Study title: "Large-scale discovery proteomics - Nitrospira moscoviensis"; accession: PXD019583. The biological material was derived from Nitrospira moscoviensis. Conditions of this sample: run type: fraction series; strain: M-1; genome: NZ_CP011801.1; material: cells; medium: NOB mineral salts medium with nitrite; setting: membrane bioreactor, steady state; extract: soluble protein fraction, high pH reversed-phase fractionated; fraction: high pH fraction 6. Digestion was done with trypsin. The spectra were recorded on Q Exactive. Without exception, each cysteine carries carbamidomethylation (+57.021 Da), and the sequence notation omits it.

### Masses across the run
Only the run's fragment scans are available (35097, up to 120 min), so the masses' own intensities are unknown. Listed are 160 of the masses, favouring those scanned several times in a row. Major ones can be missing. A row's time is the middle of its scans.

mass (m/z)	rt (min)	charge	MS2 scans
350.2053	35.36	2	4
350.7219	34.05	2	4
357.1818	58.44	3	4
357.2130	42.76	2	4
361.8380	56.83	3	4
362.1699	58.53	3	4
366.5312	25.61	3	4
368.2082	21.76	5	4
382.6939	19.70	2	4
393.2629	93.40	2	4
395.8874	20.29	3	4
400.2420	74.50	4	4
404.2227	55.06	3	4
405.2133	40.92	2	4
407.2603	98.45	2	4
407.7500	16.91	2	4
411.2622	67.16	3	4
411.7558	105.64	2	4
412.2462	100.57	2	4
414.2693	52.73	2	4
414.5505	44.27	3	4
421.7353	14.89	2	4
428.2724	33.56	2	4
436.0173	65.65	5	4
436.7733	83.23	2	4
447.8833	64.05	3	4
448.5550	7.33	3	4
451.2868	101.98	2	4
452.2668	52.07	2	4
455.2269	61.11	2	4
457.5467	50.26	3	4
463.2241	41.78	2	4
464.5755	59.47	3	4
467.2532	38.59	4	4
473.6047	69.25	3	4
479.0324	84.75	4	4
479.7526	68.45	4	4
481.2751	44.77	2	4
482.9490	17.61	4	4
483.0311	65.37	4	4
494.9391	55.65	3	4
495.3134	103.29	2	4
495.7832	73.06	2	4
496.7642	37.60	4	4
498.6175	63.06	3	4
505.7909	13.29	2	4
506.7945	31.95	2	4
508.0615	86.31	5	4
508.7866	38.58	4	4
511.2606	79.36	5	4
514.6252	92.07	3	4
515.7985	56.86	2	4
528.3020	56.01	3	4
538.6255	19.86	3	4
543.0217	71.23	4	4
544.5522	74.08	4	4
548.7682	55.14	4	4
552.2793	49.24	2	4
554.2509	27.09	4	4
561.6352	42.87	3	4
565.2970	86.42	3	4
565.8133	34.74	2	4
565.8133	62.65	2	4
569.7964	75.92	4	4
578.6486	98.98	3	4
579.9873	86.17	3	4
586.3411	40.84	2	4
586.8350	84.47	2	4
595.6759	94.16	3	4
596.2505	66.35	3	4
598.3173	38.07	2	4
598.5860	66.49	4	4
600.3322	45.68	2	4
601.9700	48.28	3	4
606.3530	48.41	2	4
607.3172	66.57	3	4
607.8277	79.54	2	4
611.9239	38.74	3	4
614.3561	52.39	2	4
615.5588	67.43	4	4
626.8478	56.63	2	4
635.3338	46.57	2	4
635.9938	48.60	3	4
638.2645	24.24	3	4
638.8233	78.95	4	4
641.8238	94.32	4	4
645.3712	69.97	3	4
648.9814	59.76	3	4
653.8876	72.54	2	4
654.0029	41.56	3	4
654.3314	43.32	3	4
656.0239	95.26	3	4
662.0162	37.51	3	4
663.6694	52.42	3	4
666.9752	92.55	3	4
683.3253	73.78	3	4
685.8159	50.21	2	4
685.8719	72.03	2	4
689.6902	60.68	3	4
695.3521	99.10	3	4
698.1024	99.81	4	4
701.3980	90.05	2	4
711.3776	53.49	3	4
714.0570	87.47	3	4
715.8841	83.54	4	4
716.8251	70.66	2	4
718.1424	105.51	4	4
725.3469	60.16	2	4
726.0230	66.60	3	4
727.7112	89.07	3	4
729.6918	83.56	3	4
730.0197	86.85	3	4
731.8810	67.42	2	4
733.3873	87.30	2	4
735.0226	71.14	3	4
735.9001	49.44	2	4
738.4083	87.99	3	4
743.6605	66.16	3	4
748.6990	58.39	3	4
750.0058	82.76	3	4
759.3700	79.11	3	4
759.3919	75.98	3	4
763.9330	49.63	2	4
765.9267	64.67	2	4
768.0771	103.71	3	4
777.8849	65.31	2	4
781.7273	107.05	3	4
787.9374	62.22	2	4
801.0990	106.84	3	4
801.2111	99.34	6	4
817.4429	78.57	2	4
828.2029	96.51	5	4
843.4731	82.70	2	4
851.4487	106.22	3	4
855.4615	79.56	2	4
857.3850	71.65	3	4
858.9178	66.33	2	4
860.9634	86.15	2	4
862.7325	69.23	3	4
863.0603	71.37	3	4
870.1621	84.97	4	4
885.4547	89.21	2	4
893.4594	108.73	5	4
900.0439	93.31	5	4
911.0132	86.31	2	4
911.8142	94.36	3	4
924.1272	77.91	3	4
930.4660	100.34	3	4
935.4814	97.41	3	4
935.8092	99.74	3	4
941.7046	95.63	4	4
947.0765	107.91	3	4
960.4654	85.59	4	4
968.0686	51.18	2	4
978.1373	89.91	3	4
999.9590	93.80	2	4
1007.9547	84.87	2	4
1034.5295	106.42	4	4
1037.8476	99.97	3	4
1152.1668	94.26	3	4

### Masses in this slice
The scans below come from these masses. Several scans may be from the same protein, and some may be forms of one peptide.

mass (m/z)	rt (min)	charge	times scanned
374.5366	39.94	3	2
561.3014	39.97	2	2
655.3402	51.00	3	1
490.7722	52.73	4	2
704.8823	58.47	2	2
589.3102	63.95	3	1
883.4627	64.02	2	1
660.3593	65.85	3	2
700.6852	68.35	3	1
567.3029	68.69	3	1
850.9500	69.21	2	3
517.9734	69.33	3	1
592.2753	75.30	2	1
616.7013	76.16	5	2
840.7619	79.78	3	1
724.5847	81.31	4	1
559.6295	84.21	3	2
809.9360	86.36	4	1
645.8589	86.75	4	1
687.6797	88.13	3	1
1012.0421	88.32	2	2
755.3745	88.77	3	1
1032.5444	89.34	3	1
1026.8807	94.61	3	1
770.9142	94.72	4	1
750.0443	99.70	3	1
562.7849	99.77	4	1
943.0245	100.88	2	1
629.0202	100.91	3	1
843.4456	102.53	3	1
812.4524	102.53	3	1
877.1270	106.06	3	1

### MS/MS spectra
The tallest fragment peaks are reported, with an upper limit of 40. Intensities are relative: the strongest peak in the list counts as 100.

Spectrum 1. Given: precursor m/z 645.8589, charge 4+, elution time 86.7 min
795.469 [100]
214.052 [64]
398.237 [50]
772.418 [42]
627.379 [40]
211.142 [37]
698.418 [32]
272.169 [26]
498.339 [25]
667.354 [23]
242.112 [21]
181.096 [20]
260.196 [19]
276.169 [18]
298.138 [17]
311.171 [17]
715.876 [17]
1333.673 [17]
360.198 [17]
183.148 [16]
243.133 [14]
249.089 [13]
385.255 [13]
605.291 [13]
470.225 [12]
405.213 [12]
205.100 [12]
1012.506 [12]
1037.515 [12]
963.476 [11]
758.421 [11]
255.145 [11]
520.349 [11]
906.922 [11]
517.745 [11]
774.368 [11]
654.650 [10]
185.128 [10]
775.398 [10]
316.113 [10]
Peak identities: 183.148 [internal IP-CO] | 211.142 [internal IP] | 243.133 [internal EL] | 255.145 [y2-NH3] | 272.169 [y2] | 276.169 [b2] | 298.138 [internal EPA] | 385.255 [y3] | 398.237 [y7²⁺] | 405.213 [b3] | 498.339 [y4] | 627.379 [y5] | 667.354 [b12²⁺] | 698.418 [y6] | 715.876 [b13²⁺] | 772.418 [b14²⁺] | 795.469 [y7] | 963.476 [b9]
Interpretation: FKELGVSSDKEIPLLEPAELLPR
Estimated confidence: very strong
Protein: Putative DNA recombination protein RmuC (NITMOv2_0415, A0A0K2G795)

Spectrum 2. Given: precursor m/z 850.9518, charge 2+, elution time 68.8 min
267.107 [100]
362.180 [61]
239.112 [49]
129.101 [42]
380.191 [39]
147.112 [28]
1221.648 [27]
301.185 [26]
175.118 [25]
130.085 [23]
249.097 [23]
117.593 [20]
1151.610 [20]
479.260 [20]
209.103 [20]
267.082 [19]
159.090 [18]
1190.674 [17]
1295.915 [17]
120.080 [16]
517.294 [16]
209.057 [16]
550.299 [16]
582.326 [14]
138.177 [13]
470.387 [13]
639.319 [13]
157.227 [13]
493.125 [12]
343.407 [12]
Peak identities: 120.080 [imm(F)] | 129.101 [y1-H2O] | 130.085 [y1-NH3] | 147.112 [y1] | 239.112 [a2] | 249.097 [b2-H2O] | 267.107 [b2] | 362.180 [b3-H2O] | 380.191 [b3] | 479.260 [b4] | 517.294 [y5] | 550.299 [b5] | 1221.648 [y12]
Interpretation: HELVASFQALSGEALK as its M+1 isotope
Estimated confidence: strong
Protein: Putative DNA recombination protein RmuC (NITMOv2_0415, A0A0K2G795)

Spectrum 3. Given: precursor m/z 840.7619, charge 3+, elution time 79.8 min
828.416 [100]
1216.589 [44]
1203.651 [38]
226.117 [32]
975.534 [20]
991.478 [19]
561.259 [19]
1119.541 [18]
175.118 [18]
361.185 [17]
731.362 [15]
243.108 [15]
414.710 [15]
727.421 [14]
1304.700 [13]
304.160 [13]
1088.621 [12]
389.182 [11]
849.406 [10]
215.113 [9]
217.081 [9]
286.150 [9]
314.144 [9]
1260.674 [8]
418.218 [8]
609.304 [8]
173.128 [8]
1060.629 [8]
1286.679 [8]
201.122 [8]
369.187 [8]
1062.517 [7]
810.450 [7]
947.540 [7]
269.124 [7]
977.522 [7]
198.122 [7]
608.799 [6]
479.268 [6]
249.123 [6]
Peak identities: 173.128 [internal VT-CO] | 175.118 [y1] | 201.122 [internal VT] | 217.081 [internal DT] | 226.117 [internal PGA] | 249.123 [internal TF] | 286.150 [y2-H2O] | 304.160 [y2] | 389.182 [internal PGAY] | 414.710 [y8²⁺] | 418.218 [b3] | 479.268 [b8-H2O²⁺] | 561.259 [y5] | 608.799 [y12²⁺] | 609.304 [y12²⁺ isotope] | 727.421 [b6] | 731.362 [y7] | 810.450 [b7-H2O] | 828.416 [y8] | 947.540 [a8] | 975.534 [b8] | 991.478 [y9] | 1060.629 [a9] | 1062.517 [y10] | 1088.621 [b9] | 1119.541 [y11] | 1203.651 [b10] | 1216.589 [y12] | 1286.679 [b11-H2O] | 1304.700 [b11]
Interpretation: FNRPIVTFIDTPGAYPGIGAEER
Estimated confidence: very strong
Protein: Acetyl-coenzyme A carboxylase carboxyl transferase subunit alpha (accA, A0A0K2GBY5)

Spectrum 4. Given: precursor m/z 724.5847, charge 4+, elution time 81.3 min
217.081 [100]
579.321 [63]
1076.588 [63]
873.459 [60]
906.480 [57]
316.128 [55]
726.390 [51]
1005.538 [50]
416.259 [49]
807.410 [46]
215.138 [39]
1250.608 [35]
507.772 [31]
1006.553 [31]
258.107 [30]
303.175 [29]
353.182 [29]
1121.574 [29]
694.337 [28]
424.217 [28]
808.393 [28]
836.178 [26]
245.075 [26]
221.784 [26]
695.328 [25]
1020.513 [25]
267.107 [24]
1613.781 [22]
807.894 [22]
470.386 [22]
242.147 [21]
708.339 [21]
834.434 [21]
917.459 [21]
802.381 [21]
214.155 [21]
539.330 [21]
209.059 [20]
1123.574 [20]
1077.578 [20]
Peak identities: no ion series assigned
Interpretation: unassigned

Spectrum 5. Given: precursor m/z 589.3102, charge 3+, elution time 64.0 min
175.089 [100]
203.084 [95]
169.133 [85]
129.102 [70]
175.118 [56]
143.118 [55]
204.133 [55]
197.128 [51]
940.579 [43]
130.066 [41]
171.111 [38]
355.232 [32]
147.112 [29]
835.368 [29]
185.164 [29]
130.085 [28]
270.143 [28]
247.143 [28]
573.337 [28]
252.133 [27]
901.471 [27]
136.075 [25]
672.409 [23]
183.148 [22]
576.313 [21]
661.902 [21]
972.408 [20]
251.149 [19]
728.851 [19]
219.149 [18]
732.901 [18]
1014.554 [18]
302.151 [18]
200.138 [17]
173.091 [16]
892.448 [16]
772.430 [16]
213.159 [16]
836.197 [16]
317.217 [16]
Peak identities: 129.102 [y1-H2O] | 130.085 [y1-NH3] | 147.112 [y1] | 175.089 [a2] | 203.084 [b2] | 204.133 [y2] | 302.151 [b3] | 317.217 [y3] | 355.232 [internal AVLA] | 573.337 [y6] | 576.313 [y11²⁺] | 672.409 [y7] | 732.901 [y14²⁺] | 901.471 [y9] | 1014.554 [y10]
Interpretation: MAVLAEHLNDVGQALGK
Estimated confidence: very strong
Protein: Putative DNA recombination protein RmuC (NITMOv2_0415, A0A0K2G795)

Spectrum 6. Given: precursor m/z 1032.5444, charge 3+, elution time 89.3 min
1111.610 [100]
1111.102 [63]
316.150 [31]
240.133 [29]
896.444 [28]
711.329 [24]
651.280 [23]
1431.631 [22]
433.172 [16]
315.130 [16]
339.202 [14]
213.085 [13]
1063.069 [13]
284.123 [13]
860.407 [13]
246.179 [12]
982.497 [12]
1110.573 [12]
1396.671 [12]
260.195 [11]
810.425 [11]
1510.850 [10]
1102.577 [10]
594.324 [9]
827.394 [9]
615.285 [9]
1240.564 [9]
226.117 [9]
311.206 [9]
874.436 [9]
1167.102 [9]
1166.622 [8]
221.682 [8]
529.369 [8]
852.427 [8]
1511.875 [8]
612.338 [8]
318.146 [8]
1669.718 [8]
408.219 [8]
Peak identities: 240.133 [internal PAA] | 260.195 [y2] | 316.150 [b3] | 318.146 [internal IGM(ox)] | 339.202 [internal LQP] | 433.172 [internal DIGM(ox)] | 529.369 [y5] | 615.285 [b6-H2O] | 874.436 [b8] | 1102.577 [y23-NH3²⁺] | 1111.102 [y23²⁺] | 1111.610 [y23²⁺ isotope] | 1166.622 [y24-NH3²⁺]
Interpretation: TVDIGM(ox)LQPPAAASTDGTLKPGDLAEGIVLK as its M+1 isotope
Estimated confidence: weak
Protein: Penicillin-binding protein 1A (mrcA, A0A0K2GID9), if the peptide is right

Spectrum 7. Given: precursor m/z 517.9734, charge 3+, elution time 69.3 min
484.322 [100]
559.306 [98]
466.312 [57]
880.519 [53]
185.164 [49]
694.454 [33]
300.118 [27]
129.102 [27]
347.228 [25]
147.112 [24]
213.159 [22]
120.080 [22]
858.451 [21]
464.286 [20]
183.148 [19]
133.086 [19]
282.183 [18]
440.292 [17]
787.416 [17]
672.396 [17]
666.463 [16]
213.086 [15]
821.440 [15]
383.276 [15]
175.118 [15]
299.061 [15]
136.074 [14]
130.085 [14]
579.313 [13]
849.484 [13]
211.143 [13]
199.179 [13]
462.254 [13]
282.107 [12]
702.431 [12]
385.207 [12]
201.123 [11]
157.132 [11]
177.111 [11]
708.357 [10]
Peak identities: 129.102 [y1-H2O] | 130.085 [y1-NH3] | 147.112 [y1] | 183.148 [internal PL-CO] | 201.123 [internal SL] | 211.143 [internal PL] | 213.086 [internal PD] | 282.107 [internal PDS-H2O] | 282.183 [b5-H2O²⁺] | 300.118 [internal PDS] | 347.228 [y3] | 383.276 [b3] | 385.207 [y7-H2O²⁺] | 462.254 [y4] | 466.312 [b4-H2O] | 484.322 [b4] | 559.306 [y5] | 666.463 [a6] | 672.396 [y6] | 694.454 [b6] | 787.416 [y7] | 858.451 [y8] | 880.519 [b8]
Interpretation: RILTPLADIPDSLK
Estimated confidence: very strong
Protein: Penicillin-binding protein 1A (mrcA, A0A0K2GID9)

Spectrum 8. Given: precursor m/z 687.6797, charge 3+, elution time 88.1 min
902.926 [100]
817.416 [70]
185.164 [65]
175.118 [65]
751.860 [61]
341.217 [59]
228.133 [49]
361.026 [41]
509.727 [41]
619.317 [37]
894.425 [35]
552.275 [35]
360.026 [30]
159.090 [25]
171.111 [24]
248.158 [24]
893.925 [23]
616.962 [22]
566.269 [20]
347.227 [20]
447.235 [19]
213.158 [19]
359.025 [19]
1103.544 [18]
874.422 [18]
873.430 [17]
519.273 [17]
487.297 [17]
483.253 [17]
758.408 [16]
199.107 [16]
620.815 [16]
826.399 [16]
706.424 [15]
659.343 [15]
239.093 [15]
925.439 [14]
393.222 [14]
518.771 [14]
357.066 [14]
Peak identities: 175.118 [y1] | 185.164 [a2] | 213.158 [b2] | 393.222 [y3] | 616.962 [y17³⁺] | 619.317 [y5] | 817.416 [y7]
Interpretation: VIGPEGEQLGILPTPEAFR + a calcium ion in place of two protons (+37.947 Da) (site open)
Estimated confidence: weak
Protein: Translation initiation factor IF-3 (infC, A0A0K2G714), if the peptide is right

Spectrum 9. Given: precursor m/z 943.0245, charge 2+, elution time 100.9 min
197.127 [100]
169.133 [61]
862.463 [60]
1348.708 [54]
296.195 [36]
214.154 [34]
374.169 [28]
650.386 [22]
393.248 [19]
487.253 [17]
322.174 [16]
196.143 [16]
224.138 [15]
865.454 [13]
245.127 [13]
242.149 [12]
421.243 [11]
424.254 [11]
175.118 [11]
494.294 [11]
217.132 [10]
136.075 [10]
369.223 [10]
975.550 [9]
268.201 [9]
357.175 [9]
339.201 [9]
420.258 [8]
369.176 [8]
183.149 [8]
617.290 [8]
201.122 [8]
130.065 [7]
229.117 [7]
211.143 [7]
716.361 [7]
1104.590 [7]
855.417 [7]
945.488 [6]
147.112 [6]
Peak identities: 147.112 [y1] | 169.133 [internal PV-CO] | 183.149 [internal LP-CO] | 197.127 [internal PV] | 201.122 [internal VT] | 211.143 [internal LP] | 214.154 [a2] | 217.132 [internal PF-CO] | 224.138 [b2-H2O] | 242.149 [b2] | 245.127 [internal PF] | 296.195 [internal PVV] | 322.174 [b3-NH3] | 339.201 [b3] | 369.176 [internal PDGV] | 374.169 [internal PFE] | 393.248 [y3] | 420.258 [b4-H2O] | 421.243 [b4-NH3] | 487.253 [internal PFEI] | 494.294 [y4] | 617.290 [internal PDGVTF] | 650.386 [y6] | 862.463 [y8] | 975.550 [y9] | 1104.590 [y10] | 1348.708 [y12]
Interpretation: QLPVVPFEIPDGVTFVK
Estimated confidence: very strong
Protein: Penicillin-binding protein 1A (mrcA, A0A0K2GID9)

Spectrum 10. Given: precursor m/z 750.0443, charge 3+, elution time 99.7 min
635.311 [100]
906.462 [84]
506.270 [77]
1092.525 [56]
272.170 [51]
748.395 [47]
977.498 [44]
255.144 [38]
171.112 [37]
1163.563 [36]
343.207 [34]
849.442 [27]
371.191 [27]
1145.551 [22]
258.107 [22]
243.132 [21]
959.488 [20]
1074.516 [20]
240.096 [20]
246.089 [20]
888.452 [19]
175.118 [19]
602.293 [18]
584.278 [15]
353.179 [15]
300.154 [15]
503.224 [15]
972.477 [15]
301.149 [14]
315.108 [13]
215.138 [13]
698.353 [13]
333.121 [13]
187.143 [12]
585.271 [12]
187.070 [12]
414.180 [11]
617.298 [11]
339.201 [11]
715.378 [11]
Peak identities: 171.112 [b2] | 175.118 [y1] | 187.070 [internal AD] | 187.143 [internal TI-CO] | 215.138 [internal TI] | 240.096 [internal EQ-H2O] | 243.132 [internal IE] | 246.089 [internal MN] | 255.144 [y2-NH3] | 258.107 [internal EQ] | 272.170 [y2] | 300.154 [internal LAD] | 301.149 [internal NSV] | 315.108 [internal MNS-H2O] | 333.121 [internal MNS] | 343.207 [y3] | 353.179 [internal IEQ-H2O] | 371.191 [internal IEQ] | 503.224 [b5] | 506.270 [y4] | 584.278 [b6-H2O] | 585.271 [b6-NH3] | 602.293 [b6] | 617.298 [y5-H2O] | 635.311 [y5] | 698.353 [b7-NH3] | 715.378 [b7] | 748.395 [y6] | 849.442 [y7] | 888.452 [y8-H2O] | 906.462 [y8] | 959.488 [y9-H2O] | 972.477 [b9] | 977.498 [y9] | 1074.516 [y10-H2O] | 1092.525 [y10] | 1145.551 [y11-H2O] | 1163.563 [y11]
Interpretation: AVMNSVIEQLADAGTIEYAPR
Estimated confidence: very strong
Protein: Translation initiation factor IF-3 (infC, A0A0K2G714)

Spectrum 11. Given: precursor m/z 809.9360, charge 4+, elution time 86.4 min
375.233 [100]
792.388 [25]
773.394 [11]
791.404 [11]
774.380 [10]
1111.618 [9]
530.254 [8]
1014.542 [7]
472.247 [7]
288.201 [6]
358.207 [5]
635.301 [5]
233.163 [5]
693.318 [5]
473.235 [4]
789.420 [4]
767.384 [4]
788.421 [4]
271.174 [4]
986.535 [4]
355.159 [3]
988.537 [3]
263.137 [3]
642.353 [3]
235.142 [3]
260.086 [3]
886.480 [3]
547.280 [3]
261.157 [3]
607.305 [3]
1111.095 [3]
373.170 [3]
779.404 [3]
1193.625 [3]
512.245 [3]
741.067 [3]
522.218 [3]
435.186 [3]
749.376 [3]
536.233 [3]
Peak identities: 472.247 [b4] | 642.353 [b6] | 741.067 [b22³⁺] | 773.394 [b7] | 886.480 [b8] | 1014.542 [b9] | 1111.095 [b22²⁺] | 1111.618 [y11]
Interpretation: RTVDIGMLQPPAAASTDGTLKPGDLAEGIVLK as its M+2 isotope
Estimated confidence: weak
Protein: Penicillin-binding protein 1A (mrcA, A0A0K2GID9), if the peptide is right

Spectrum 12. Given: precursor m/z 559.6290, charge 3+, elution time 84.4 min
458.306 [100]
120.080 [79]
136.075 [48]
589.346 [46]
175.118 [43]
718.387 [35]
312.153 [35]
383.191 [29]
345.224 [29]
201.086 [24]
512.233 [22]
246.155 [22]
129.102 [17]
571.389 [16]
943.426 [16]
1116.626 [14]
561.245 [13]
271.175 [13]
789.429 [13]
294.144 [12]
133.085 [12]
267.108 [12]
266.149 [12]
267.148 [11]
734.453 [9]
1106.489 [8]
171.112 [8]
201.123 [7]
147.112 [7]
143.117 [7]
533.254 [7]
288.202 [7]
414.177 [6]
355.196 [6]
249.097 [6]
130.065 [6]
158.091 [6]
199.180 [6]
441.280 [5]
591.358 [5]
Peak identities: 120.080 [imm(F)] | 136.075 [imm(Y)] | 143.117 [internal GL-CO] | 158.091 [y1-NH3] | 171.112 [internal GL] | 175.118 [y1] | 249.097 [internal EH-H2O] | 267.108 [internal EH] | 267.148 [a2] | 271.175 [y2-NH3] | 288.202 [y2] | 383.191 [internal PGLD] | 414.177 [internal FEH] | 441.280 [y4-NH3] | 458.306 [y4] | 561.245 [b4] | 571.389 [y5] | 734.453 [y6] | 943.426 [b8] | 1106.489 [b9] | 1116.626 [y10]
Interpretation: FFEHPGLDYIGILR
Estimated confidence: strong
Protein: Penicillin-binding protein 1A (mrcA, A0A0K2GID9)

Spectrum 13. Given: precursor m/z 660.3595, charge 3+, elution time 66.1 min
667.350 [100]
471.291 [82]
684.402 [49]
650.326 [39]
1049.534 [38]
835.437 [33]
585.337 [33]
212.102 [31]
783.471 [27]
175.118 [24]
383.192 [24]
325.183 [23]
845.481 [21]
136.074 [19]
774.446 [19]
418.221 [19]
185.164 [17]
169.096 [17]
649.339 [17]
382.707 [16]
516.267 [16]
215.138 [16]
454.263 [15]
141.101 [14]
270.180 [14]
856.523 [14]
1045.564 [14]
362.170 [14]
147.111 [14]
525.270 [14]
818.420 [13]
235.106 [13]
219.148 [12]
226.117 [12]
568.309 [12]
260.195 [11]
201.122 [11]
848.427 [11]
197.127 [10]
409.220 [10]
Peak identities: 141.101 [internal PA-CO] | 147.111 [y1] | 169.096 [internal PA] | 212.102 [internal NP] | 260.195 [y2] | 325.183 [internal PNL] | 362.170 [internal VDF] | 382.707 [b7²⁺] | 383.192 [internal DPAV] | 409.220 [b8-H2O²⁺] | 418.221 [b8²⁺] | 454.263 [y4-NH3] | 471.291 [y4] | 516.267 [b10-H2O²⁺] | 525.270 [b10²⁺] | 568.309 [y5-NH3] | 585.337 [y5] | 649.339 [b6-H2O] | 650.326 [b6-NH3] | 667.350 [b6] | 684.402 [y6] | 783.471 [y7] | 818.420 [b8-NH3] | 835.437 [b8] | 1045.564 [y9] | 1049.534 [b10]
Interpretation: QLRGPDPAVDFVVNPNLK
Estimated confidence: very strong
Protein: Penicillin-binding protein 1A (mrcA, A0A0K2GID9)

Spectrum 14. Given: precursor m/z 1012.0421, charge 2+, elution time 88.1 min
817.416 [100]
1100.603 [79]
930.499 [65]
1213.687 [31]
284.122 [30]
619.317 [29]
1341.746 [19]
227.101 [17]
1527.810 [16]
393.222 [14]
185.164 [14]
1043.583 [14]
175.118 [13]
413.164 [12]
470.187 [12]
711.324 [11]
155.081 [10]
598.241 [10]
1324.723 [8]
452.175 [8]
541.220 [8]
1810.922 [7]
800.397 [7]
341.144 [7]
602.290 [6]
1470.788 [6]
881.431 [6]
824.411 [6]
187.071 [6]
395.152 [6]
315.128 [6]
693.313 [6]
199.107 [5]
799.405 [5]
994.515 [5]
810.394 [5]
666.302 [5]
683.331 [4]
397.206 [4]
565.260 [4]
Peak identities: 155.081 [internal GP] | 175.118 [y1] | 185.164 [a2] | 187.071 [internal EG] | 199.107 [internal PT] | 227.101 [internal PE] | 284.122 [internal GPE] | 315.128 [internal GEQ] | 341.144 [internal GPEG] | 393.222 [y3] | 397.206 [internal IGPE] | 413.164 [internal PEGE] | 541.220 [internal PEGEQ] | 602.290 [y5-NH3] | 619.317 [y5] | 799.405 [y7-H2O] | 800.397 [y7-NH3] | 810.394 [b8] | 817.416 [y7] | 930.499 [y8] | 1043.583 [y9] | 1100.603 [y10] | 1213.687 [y11] | 1324.723 [y12-NH3] | 1341.746 [y12] | 1470.788 [y13] | 1527.810 [y14] | 1810.922 [y17]
Interpretation: VIGPEGEQLGILPTPEAFR
Estimated confidence: very strong
Protein: Translation initiation factor IF-3 (infC, A0A0K2G714)

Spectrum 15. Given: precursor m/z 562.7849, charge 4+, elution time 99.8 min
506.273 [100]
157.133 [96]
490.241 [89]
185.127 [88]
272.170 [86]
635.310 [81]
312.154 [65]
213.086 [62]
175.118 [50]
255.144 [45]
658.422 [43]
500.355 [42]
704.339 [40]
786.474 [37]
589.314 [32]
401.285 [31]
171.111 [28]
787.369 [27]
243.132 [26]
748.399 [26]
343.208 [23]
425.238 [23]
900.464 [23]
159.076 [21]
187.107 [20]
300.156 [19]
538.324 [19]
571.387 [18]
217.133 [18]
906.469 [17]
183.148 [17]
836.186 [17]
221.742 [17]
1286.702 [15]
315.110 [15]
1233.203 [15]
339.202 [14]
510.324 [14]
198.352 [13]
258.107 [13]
Same neutral mass as scan 10, at another charge and at about the same time. Shared peaks include scan 10's b2, y1, y2, y3, y4, y5, y6 and y8.
Peak identities: 171.111 [b2] | 175.118 [y1] | 255.144 [y2-NH3] | 258.107 [internal ADA] | 272.170 [y2] | 300.156 [internal LAD] | 343.208 [y3] | 506.273 [y4] | 635.310 [y5] | 748.399 [y6] | 906.469 [y8]
Interpretation: AVMNSVIEQLADAGTIEYAPR
Estimated confidence: strong
Protein: Translation initiation factor IF-3 (infC, A0A0K2G714)

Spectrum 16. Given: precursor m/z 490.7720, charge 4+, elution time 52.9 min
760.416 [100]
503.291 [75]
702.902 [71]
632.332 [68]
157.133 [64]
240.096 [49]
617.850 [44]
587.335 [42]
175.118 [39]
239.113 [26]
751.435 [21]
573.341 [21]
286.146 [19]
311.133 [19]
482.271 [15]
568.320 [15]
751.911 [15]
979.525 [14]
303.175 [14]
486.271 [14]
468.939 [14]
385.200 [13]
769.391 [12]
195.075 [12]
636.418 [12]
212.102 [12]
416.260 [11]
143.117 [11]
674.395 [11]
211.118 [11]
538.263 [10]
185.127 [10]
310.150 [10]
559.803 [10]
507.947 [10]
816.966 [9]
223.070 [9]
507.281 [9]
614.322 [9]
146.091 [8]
Peak identities: 157.133 [internal AI-CO] | 175.118 [y1] | 185.127 [internal AI] | 239.113 [b2-H2O] | 240.096 [b2-NH3] | 286.146 [y2-NH3] | 303.175 [y2] | 310.150 [b3-H2O] | 311.133 [b3-NH3] | 385.200 [y6²⁺] | 416.260 [y3] | 468.939 [y12³⁺] | 482.271 [b9-H2O²⁺] | 486.271 [prec-H2O⁴⁺] | 503.291 [y4] | 507.281 [y13³⁺] | 538.263 [b5-H2O] | 559.803 [y9-NH3²⁺] | 568.320 [y9²⁺] | 587.335 [b11-H2O²⁺] | 614.322 [y5-H2O] | 617.850 [y10²⁺] | 632.332 [y5] | 674.395 [y11²⁺] | 702.902 [y12²⁺] | 751.911 [y13-NH3²⁺] | 760.416 [y13²⁺] | 769.391 [y6] | 816.966 [y14²⁺] | 979.525 [y8]
Interpretation: QQAIDGLVRPLHESLQR
Estimated confidence: very strong
Protein: Putative DNA recombination protein RmuC (NITMOv2_0415, A0A0K2G795)

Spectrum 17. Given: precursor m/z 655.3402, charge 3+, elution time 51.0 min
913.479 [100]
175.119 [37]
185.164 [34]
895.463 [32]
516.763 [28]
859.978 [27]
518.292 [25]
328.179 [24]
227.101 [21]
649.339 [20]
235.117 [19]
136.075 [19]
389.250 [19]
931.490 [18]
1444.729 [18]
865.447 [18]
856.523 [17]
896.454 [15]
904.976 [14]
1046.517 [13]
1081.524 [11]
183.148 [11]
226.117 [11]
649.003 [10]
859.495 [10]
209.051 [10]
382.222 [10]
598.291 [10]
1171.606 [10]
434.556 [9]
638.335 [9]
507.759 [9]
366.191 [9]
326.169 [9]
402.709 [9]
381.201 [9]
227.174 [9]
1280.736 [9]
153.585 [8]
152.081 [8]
Peak identities: 136.075 [imm(Y)] | 175.119 [y1] | 226.117 [internal PQ] | 235.117 [b2] | 328.179 [y5²⁺] | 382.222 [internal PQR] | 389.250 [y3] | 402.709 [b7²⁺] | 507.759 [b9-H2O²⁺] | 516.763 [b9²⁺] | 518.292 [y4] | 598.291 [b10²⁺] | 649.003 [prec-H2O³⁺] | 649.339 [prec-NH3³⁺] | 913.479 [y15²⁺] | 931.490 [y7] | 1046.517 [y8] | 1444.729 [y12]
Interpretation: HPQRPSTLDYIHELTR as its M+1 isotope
Estimated confidence: very strong
Protein: Acetyl-coenzyme A carboxylase carboxyl transferase subunit alpha (accA, A0A0K2GBY5)

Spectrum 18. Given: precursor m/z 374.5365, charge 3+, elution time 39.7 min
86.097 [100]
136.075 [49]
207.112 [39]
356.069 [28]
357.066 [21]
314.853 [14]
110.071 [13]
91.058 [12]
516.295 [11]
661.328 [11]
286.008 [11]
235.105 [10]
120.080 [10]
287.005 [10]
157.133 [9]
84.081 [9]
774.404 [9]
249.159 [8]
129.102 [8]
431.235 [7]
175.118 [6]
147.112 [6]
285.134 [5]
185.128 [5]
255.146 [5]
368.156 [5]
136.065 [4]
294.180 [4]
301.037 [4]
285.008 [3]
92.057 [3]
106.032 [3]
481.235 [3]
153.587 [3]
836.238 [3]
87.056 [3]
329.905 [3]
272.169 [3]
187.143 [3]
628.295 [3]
Peak identities: 84.081 [imm(K-NH3)] | 86.097 [imm(L/I)] | 110.071 [imm(H)] | 120.080 [imm(F)] | 129.102 [y1-H2O] | 136.075 [imm(Y)] | 147.112 [y1] | 157.133 [a2] | 185.128 [b2] | 207.112 [internal AY-CO] | 235.105 [internal AY] | 285.134 [internal HF] | 294.180 [y2] | 368.156 [internal TEH] | 431.235 [y3] | 481.235 [internal LTEH] | 661.328 [y5] | 774.404 [y6]
Interpretation: IAYLTEHFK
Estimated confidence: very strong
Protein: Small ribosomal subunit protein uS15 (rpsO, A0A0K2GIR7)

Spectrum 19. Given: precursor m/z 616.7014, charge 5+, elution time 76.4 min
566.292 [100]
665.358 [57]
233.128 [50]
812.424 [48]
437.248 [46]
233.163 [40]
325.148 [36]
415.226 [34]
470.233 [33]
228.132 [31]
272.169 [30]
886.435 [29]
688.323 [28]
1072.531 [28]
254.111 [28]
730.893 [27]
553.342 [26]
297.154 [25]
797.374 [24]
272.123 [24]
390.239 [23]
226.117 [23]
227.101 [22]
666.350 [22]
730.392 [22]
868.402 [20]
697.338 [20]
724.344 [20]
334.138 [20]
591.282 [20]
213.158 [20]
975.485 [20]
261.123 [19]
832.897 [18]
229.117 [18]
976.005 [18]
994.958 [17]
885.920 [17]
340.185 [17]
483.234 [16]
Peak identities: 254.111 [b3-H2O] | 272.123 [b3] | 325.148 [b4-H2O] | 437.248 [y3] | 566.292 [y4] | 665.358 [y5] | 812.424 [y6] | 885.920 [b17-H2O²⁺] | 975.485 [y7] | 994.958 [b19-H2O²⁺] | 1072.531 [y8]
Interpretation: EAAAAEALNFHRPGSEHFAPYFVEYVR as its M+1 isotope
Estimated confidence: strong
Protein: Penicillin-binding protein 1A (mrcA, A0A0K2GID9)

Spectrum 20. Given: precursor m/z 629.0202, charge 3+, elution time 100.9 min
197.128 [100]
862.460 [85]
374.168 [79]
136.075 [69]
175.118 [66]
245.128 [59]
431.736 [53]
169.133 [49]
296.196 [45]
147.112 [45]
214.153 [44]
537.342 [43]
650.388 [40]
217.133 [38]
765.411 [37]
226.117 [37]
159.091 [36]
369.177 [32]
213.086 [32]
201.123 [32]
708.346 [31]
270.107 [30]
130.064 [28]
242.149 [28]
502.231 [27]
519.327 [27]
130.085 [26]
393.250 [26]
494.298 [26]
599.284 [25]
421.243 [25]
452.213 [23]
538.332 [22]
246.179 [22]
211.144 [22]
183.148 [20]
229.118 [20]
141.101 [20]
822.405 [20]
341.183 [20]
Same neutral mass as scan 9, at another charge and at about the same time. The peaks in common include scan 9's b2, y1, y3, y4, y6 and y8.
Peak identities: 130.085 [y1-NH3] | 147.112 [y1] | 183.148 [internal LP-CO] | 197.128 [y3²⁺] | 201.123 [internal VT] | 211.144 [internal LP] | 213.086 [internal PD] | 214.153 [a2] | 217.133 [internal PF-CO] | 242.149 [b2] | 245.128 [internal PF] | 246.179 [y2] | 270.107 [internal PDG] | 296.196 [internal PVV] | 369.177 [internal PDGV] | 374.168 [internal PFE] | 393.250 [y3] | 421.243 [b4-NH3] | 431.736 [y8²⁺] | 494.298 [y4] | 519.327 [b5-H2O] | 537.342 [b5] | 650.388 [y6] | 765.411 [y7] | 862.460 [y8]
Interpretation: QLPVVPFEIPDGVTFVK
Estimated confidence: very strong
Protein: Penicillin-binding protein 1A (mrcA, A0A0K2GID9)

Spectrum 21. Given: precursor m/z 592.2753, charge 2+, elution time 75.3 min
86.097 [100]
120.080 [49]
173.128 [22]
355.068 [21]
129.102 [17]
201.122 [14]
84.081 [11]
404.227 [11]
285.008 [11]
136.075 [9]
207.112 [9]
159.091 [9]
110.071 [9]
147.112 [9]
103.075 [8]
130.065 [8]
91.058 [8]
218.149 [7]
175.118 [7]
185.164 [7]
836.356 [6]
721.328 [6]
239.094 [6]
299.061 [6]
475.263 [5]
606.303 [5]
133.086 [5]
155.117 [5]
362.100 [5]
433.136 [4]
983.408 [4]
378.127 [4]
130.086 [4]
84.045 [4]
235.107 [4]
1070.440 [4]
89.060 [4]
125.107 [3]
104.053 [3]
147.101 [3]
Peak identities: 84.081 [imm(K-NH3)] | 86.097 [imm(L/I)] | 104.053 [imm(M)] | 120.080 [imm(F)] | 129.102 [y1-H2O] | 130.086 [y1-NH3] | 147.112 [y1] | 159.091 [imm(W)] | 173.128 [a2] | 201.122 [b2] | 207.112 [internal SF-CO] | 218.149 [y2] | 235.107 [internal SF] | 362.100 [internal DDM] | 378.127 [internal FDD] | 404.227 [y3] | 433.136 [internal DDMA] | 475.263 [y4] | 606.303 [y5] | 721.328 [y6] | 836.356 [y7]
Interpretation: LSFDDMAWAK
Estimated confidence: very strong
Protein: Penicillin-binding protein 1A (mrcA, A0A0K2GID9)

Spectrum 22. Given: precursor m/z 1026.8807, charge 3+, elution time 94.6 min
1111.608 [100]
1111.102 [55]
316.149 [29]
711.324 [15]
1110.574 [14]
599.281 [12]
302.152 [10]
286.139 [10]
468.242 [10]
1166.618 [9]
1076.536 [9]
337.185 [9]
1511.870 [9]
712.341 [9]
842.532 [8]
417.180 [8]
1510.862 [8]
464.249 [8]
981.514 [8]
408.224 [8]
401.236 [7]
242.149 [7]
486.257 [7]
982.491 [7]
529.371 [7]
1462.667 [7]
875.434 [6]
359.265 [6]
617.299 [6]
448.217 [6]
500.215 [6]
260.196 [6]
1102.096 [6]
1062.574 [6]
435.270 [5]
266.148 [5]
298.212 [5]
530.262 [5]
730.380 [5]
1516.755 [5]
Peak identities: 260.196 [y2] | 266.148 [internal PPA] | 286.139 [internal DIG] | 302.152 [internal IGM] | 316.149 [b3] | 337.185 [internal PPAA] | 359.265 [y3] | 408.224 [internal PPAAA] | 417.180 [internal DIGM] | 468.242 [b5-H2O] | 486.257 [b5] | 529.371 [y5] | 599.281 [b6-H2O] | 617.299 [b6] | 730.380 [b7] | 842.532 [y8] | 1062.574 [y22²⁺] | 1102.096 [y23-H2O²⁺] | 1111.102 [y23²⁺] | 1111.608 [y23²⁺ isotope] | 1510.862 [y15] | 1511.870 [y15 isotope]
Interpretation: TVDIGMLQPPAAASTDGTLKPGDLAEGIVLK
Estimated confidence: strong
Protein: Penicillin-binding protein 1A (mrcA, A0A0K2GID9)

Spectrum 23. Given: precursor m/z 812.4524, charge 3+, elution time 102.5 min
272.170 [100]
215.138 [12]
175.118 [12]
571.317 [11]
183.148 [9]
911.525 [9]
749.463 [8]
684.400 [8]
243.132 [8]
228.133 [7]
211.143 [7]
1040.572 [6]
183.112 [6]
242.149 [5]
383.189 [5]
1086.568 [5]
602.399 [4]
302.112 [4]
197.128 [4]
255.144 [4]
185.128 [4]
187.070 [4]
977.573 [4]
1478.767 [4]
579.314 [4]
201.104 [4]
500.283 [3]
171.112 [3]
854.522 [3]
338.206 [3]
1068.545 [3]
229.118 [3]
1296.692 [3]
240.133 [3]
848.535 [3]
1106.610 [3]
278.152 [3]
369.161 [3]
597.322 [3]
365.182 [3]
Peak identities: 171.112 [internal GL] | 175.118 [y1] | 183.148 [internal PI-CO] | 185.128 [internal IA] | 187.070 [b2] | 197.128 [internal LT-H2O] | 211.143 [internal PI] | 215.138 [internal LT] | 228.133 [internal GGL] | 229.118 [internal VE] | 243.132 [internal LE] | 255.144 [y2-NH3] | 272.170 [y2] | 383.189 [b4-H2O] | 500.283 [y4] | 571.317 [y5] | 597.322 [b6-H2O] | 684.400 [y6] | 911.525 [y9] | 1040.572 [y10] | 1068.545 [b10-H2O] | 1086.568 [b10] | 1296.692 [b12]
Interpretation: EGLTLTLEQTPIVEGGLIALDPR
Estimated confidence: strong
Protein: Penicillin-binding protein 1A (mrcA, A0A0K2GID9)

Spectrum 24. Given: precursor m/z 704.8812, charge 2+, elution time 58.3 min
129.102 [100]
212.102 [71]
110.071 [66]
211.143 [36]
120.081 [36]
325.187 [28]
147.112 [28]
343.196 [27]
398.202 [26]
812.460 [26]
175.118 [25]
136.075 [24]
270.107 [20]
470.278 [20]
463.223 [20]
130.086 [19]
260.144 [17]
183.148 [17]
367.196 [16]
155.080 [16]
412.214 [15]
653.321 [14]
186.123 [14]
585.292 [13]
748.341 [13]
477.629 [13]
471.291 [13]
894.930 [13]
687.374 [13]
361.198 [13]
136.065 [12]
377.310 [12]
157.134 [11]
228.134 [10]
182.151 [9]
Peak identities: no ion series assigned
Interpretation: unknown

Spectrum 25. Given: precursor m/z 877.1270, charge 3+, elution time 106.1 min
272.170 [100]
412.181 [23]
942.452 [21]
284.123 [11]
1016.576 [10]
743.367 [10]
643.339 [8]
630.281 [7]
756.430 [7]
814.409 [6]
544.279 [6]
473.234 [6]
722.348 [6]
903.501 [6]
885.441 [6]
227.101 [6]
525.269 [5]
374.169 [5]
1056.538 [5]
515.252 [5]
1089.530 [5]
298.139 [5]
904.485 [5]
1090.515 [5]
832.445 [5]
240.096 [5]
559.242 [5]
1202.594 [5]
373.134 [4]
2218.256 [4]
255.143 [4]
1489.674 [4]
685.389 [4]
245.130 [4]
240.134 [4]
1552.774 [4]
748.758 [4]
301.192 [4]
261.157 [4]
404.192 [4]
Peak identities: 227.101 [internal PE] | 255.143 [y2-NH3] | 261.157 [internal LF] | 272.170 [y2] | 284.123 [internal PGE] | 298.139 [b3] | 374.169 [internal PEF] | 412.181 [internal PGEQ] | 473.234 [internal PEFV] | 515.252 [y4] | 544.279 [b5] | 630.281 [y5] | 643.339 [b6] | 685.389 [internal PEFVVL] | 743.367 [y6] | 756.430 [b7] | 814.409 [y7] | 885.441 [y8] | 903.501 [b8] | 942.452 [y9] | 1016.576 [b9] | 1202.594 [y11]
Interpretation: APEFVVLFLPGEQFLGAALDQDPR
Estimated confidence: very strong
Protein: Putative DNA recombination protein RmuC (NITMOv2_0415, A0A0K2G795)

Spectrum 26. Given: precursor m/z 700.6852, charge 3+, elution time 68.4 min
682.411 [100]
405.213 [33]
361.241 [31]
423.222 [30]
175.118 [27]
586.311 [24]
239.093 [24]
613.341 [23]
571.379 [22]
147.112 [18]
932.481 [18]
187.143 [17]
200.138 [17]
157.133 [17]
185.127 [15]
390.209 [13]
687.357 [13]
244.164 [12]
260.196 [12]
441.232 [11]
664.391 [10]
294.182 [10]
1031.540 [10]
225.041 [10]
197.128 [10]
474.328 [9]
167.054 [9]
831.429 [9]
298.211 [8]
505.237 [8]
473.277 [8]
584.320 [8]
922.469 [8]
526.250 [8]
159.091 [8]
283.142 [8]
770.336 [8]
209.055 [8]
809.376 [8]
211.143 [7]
Peak identities: 157.133 [a2] | 159.091 [imm(W)] | 175.118 [y1] | 185.127 [b2] | 526.250 [b5-NH3] | 586.311 [y4] | 687.357 [y5] | 809.376 [b7] | 922.469 [b8]
Interpretation: LAQTEHELYQSLTPWQR
Estimated confidence: strong
Protein: Acetyl-coenzyme A carboxylase carboxyl transferase subunit alpha (accA, A0A0K2GBY5)

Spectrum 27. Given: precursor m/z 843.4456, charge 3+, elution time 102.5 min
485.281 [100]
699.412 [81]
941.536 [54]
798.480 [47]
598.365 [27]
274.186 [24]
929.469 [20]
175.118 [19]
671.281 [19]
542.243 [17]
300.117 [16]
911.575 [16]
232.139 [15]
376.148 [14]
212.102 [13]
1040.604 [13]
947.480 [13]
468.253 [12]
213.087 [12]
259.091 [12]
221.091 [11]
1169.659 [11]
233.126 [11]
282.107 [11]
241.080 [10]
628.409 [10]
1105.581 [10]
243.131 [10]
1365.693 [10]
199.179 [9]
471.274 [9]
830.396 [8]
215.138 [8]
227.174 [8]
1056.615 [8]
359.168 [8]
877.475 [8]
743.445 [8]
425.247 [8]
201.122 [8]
Peak identities: 175.118 [y1] | 199.179 [a2] | 201.122 [internal TV] | 213.087 [internal PD] | 215.138 [internal TL] | 221.091 [internal YG] | 227.174 [b2] | 232.139 [y2] | 241.080 [internal EE-H2O] | 243.131 [internal IE] | 259.091 [internal EE] | 282.107 [internal PDS-H2O] | 300.117 [internal PDS] | 468.253 [y5-NH3] | 485.281 [y5] | 542.243 [internal PDSIE] | 598.365 [y6] | 671.281 [internal PDSIEE] | 699.412 [y7] | 798.480 [y8] | 830.396 [b8-H2O] | 929.469 [b9-H2O] | 947.480 [b9] | 1040.604 [y10]
Interpretation: LIDQYGGTVPDSIEELVTLPGVGR
Estimated confidence: strong
Protein: Endonuclease III (nth, A0A0K2GJT8)

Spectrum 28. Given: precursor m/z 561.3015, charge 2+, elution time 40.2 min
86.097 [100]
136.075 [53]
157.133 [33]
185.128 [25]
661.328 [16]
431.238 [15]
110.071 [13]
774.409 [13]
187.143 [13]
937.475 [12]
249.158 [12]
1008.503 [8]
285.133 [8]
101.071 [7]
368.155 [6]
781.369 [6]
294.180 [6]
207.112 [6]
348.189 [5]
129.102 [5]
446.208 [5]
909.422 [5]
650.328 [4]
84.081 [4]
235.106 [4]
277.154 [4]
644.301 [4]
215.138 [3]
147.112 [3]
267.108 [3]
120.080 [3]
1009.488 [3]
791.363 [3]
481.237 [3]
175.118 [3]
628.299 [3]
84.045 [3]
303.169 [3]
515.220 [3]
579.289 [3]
Same neutral mass as scan 18, at another charge and at about the same time. Recurring here: scan 18's b2, y1, y2, y3, y5 and y6.
Peak identities: 84.045 [imm(E-H2O)] | 84.081 [imm(K-NH3)] | 86.097 [imm(L/I)] | 110.071 [imm(H)] | 120.080 [imm(F)] | 129.102 [y1-H2O] | 136.075 [imm(Y)] | 147.112 [y1] | 157.133 [a2] | 185.128 [b2] | 207.112 [internal AY-CO] | 235.106 [internal AY] | 267.108 [internal EH] | 277.154 [y2-NH3] | 285.133 [internal HF] | 294.180 [y2] | 348.189 [b3] | 368.155 [internal TEH] | 431.238 [y3] | 481.237 [internal LTEH] | 515.220 [internal TEHF] | 644.301 [y5-NH3] | 661.328 [y5] | 774.409 [y6] | 937.475 [y7] | 1008.503 [y8]
Interpretation: IAYLTEHFK
Estimated confidence: very strong
Protein: Small ribosomal subunit protein uS15 (rpsO, A0A0K2GIR7)
Looks chimeric with: TLQMAMSSVR [z=2] - 175.118 [y1] | 215.138 [b2] | 579.289 [y5] | 650.328 [y6] | 781.369 [y7] | 909.422 [y8]

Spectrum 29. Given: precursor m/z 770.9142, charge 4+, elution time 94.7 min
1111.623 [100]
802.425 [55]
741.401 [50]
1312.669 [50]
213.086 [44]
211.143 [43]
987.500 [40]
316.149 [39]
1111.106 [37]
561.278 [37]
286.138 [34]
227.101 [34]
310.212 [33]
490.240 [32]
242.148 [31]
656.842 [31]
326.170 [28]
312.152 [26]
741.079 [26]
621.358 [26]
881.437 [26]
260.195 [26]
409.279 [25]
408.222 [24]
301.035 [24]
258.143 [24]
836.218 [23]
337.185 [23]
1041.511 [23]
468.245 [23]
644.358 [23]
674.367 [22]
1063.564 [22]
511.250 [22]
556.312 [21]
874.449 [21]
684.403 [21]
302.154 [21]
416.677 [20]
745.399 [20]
Peak identities: 260.195 [y2] | 286.138 [internal DIG] | 302.154 [internal IGM] | 316.149 [b3] | 337.185 [internal PPAA] | 408.222 [internal PPAAA] | 468.245 [b5-H2O] | 556.312 [y11²⁺] | 741.079 [y23³⁺] | 1111.106 [y23²⁺] | 1111.623 [y11]
Interpretation: TVDIGMLQPPAAASTDGTLKPGDLAEGIVLK as its M+2 isotope
Estimated confidence: weak
Protein: Penicillin-binding protein 1A (mrcA, A0A0K2GID9), if the peptide is right

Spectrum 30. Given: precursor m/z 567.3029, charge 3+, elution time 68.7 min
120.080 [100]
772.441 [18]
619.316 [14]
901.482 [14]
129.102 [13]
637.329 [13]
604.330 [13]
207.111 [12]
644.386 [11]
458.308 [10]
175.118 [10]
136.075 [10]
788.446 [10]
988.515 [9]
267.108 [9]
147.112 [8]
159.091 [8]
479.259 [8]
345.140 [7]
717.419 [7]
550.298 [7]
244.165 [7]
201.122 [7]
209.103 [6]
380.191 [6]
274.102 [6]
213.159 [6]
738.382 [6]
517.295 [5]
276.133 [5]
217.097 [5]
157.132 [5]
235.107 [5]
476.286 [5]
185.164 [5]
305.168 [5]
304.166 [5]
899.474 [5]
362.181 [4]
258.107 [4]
Peak identities: 120.080 [imm(F)] | 129.102 [y1-H2O] | 147.112 [y1] | 185.164 [internal LV-CO] | 201.122 [internal LS] | 207.111 [internal SF-CO] | 213.159 [internal LV] | 217.097 [internal SF-H2O] | 235.107 [internal SF] | 258.107 [internal GEA] | 267.108 [b2] | 274.102 [internal SGE] | 276.133 [internal FQ] | 345.140 [internal SGEA] | 362.181 [b3-H2O] | 380.191 [b3] | 479.259 [b4] | 517.295 [y5] | 550.298 [b5] | 604.330 [y6] | 619.316 [b6-H2O] | 637.329 [b6] | 717.419 [y7] | 788.446 [y8] | 899.474 [y9-NH3]
Interpretation: HELVASFQALSGEALK
Estimated confidence: very strong
Protein: Putative DNA recombination protein RmuC (NITMOv2_0415, A0A0K2G795)

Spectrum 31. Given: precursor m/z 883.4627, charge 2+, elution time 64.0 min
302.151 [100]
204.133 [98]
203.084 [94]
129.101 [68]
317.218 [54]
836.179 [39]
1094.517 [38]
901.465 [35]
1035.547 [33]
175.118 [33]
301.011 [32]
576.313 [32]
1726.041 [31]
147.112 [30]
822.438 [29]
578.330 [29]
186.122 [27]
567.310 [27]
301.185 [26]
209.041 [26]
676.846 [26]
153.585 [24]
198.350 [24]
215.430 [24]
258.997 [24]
Same neutral mass as scan 5, at another charge and at about the same time. Shared peaks include scan 5's b2, b3, y1, y2, y3, y9 and y11²⁺.
Peak identities: 129.101 [y1-H2O] | 147.112 [y1] | 186.122 [y2-H2O] | 203.084 [b2] | 204.133 [y2] | 302.151 [b3] | 317.218 [y3] | 567.310 [y11-H2O²⁺] | 576.313 [y11²⁺] | 901.465 [y9] | 1094.517 [b10]
Interpretation: MAVLAEHLNDVGQALGK
Estimated confidence: very strong
Protein: Putative DNA recombination protein RmuC (NITMOv2_0415, A0A0K2G795)

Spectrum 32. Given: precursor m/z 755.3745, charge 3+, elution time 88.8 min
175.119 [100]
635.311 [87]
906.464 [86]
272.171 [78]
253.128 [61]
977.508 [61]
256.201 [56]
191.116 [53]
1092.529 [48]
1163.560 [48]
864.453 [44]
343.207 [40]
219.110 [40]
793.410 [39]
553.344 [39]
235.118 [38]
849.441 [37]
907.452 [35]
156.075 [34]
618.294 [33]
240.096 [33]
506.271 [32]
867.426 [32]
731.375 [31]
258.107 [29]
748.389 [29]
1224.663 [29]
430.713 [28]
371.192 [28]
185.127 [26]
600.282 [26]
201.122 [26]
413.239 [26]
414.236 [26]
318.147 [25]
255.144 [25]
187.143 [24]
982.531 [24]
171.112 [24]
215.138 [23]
Compared with scan 10, the neutral mass is about 15.99 Da heavier. The peaks in common include that scan's y4, y5, y6, y7, y8, y9, y10 and y11. Shifted by that mass: that scan's b6 to 618.294, b7 to 731.375.
Peak identities: 171.112 [b2] | 175.119 [y1] | 185.127 [internal LA] | 187.143 [internal TI-CO] | 215.138 [internal TI] | 240.096 [internal EQ-H2O] | 255.144 [y2-NH3] | 258.107 [internal EQ] | 272.171 [y2] | 318.147 [b3] | 343.207 [y3] | 371.192 [internal IEQ] | 414.236 [internal NSVI] | 506.271 [y4] | 600.282 [b6-H2O] | 618.294 [b6] | 635.311 [y5] | 731.375 [b7] | 748.389 [y6] | 849.441 [y7] | 864.453 [y16-H2O²⁺] | 906.464 [y8] | 977.508 [y9] | 1092.529 [y10] | 1163.560 [y11]
Interpretation: AVM(ox)NSVIEQLADAGTIEYAPR
Estimated confidence: very strong
Protein: Translation initiation factor IF-3 (infC, A0A0K2G714)

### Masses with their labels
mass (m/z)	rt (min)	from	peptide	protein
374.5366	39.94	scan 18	IAYLTEHFK	rpsO
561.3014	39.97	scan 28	IAYLTEHFK	rpsO
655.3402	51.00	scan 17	HPQRPSTLDYIHELTR as its M+1 isotope	accA
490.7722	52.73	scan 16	QQAIDGLVRPLHESLQR	Putative DNA recombination protein RmuC (A0A0K2G795)
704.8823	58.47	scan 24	no label	-
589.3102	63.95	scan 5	MAVLAEHLNDVGQALGK	Putative DNA recombination protein RmuC (A0A0K2G795)
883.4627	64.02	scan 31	MAVLAEHLNDVGQALGK	Putative DNA recombination protein RmuC (A0A0K2G795)
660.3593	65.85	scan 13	QLRGPDPAVDFVVNPNLK	mrcA
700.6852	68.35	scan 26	LAQTEHELYQSLTPWQR	accA
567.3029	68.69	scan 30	HELVASFQALSGEALK	Putative DNA recombination protein RmuC (A0A0K2G795)
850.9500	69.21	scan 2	HELVASFQALSGEALK as its M+1 isotope	Putative DNA recombination protein RmuC (A0A0K2G795)
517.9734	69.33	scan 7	RILTPLADIPDSLK	mrcA
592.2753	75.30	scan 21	LSFDDMAWAK	mrcA
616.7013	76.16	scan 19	EAAAAEALNFHRPGSEHFAPYFVEYVR as its M+1 isotope	mrcA
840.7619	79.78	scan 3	FNRPIVTFIDTPGAYPGIGAEER	accA
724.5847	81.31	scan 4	no label	-
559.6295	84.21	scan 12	FFEHPGLDYIGILR	mrcA
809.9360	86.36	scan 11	RTVDIGMLQPPAAASTDGTLKPGDLAEGIVLK as its M+2 isotope (uncertain)	mrcA, if the peptide is right
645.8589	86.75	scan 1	FKELGVSSDKEIPLLEPAELLPR	Putative DNA recombination protein RmuC (A0A0K2G795)
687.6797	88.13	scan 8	VIGPEGEQLGILPTPEAFR with a calcium ion in place of two protons (+37.947 Da); the site is not settled (only a guess)	infC, if the peptide is right
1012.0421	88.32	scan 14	VIGPEGEQLGILPTPEAFR	infC
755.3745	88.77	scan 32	AVM(ox)NSVIEQLADAGTIEYAPR	infC
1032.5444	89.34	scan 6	TVDIGM(ox)LQPPAAASTDGTLKPGDLAEGIVLK as its M+1 isotope (uncertain)	mrcA, if the peptide is right
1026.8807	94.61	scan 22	TVDIGMLQPPAAASTDGTLKPGDLAEGIVLK	mrcA
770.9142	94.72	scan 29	TVDIGMLQPPAAASTDGTLKPGDLAEGIVLK as its M+2 isotope (uncertain)	mrcA, if the peptide is right
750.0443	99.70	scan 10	AVMNSVIEQLADAGTIEYAPR	infC
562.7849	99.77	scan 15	AVMNSVIEQLADAGTIEYAPR	infC
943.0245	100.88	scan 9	QLPVVPFEIPDGVTFVK	mrcA
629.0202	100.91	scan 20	QLPVVPFEIPDGVTFVK	mrcA
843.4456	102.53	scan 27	LIDQYGGTVPDSIEELVTLPGVGR	nth
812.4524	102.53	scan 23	EGLTLTLEQTPIVEGGLIALDPR	mrcA
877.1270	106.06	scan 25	APEFVVLFLPGEQFLGAALDQDPR	Putative DNA recombination protein RmuC (A0A0K2G795)

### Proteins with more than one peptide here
- Scans 1, 2, 5, 16, 25, 30 and 31: 5 peptides of Putative DNA recombination protein RmuC (NITMOv2_0415, A0A0K2G795). These scans cover residues 108-123, 152-168, 321-344, 396-412 and 435-457 of its 465 residues.
- Scans 3, 17 and 26: 3 peptides of Acetyl-coenzyme A carboxylase carboxyl transferase subunit alpha (accA, A0A0K2GBY5). These scans cover residues 42-58, 64-79 and 148-170 of its 321 residues.
- Scans 7, 9, 12, 13, 19, 20, 21, 22 and 23: 8 peptides of Penicillin-binding protein 1A (mrcA, A0A0K2GID9). These scans cover residues 83-96, 107-120, 259-285, 339-369, 386-395, 397-414, 433-455 and 724-740 of its 800 residues. Scans 6, 11 and 29 may belong here too.
- Scans 10, 14, 15 and 32: 2 peptides of Translation initiation factor IF-3 (infC, A0A0K2G714). These scans cover residues 12-30 and 129-149 of its 163 residues. Scan 8 may belong here too.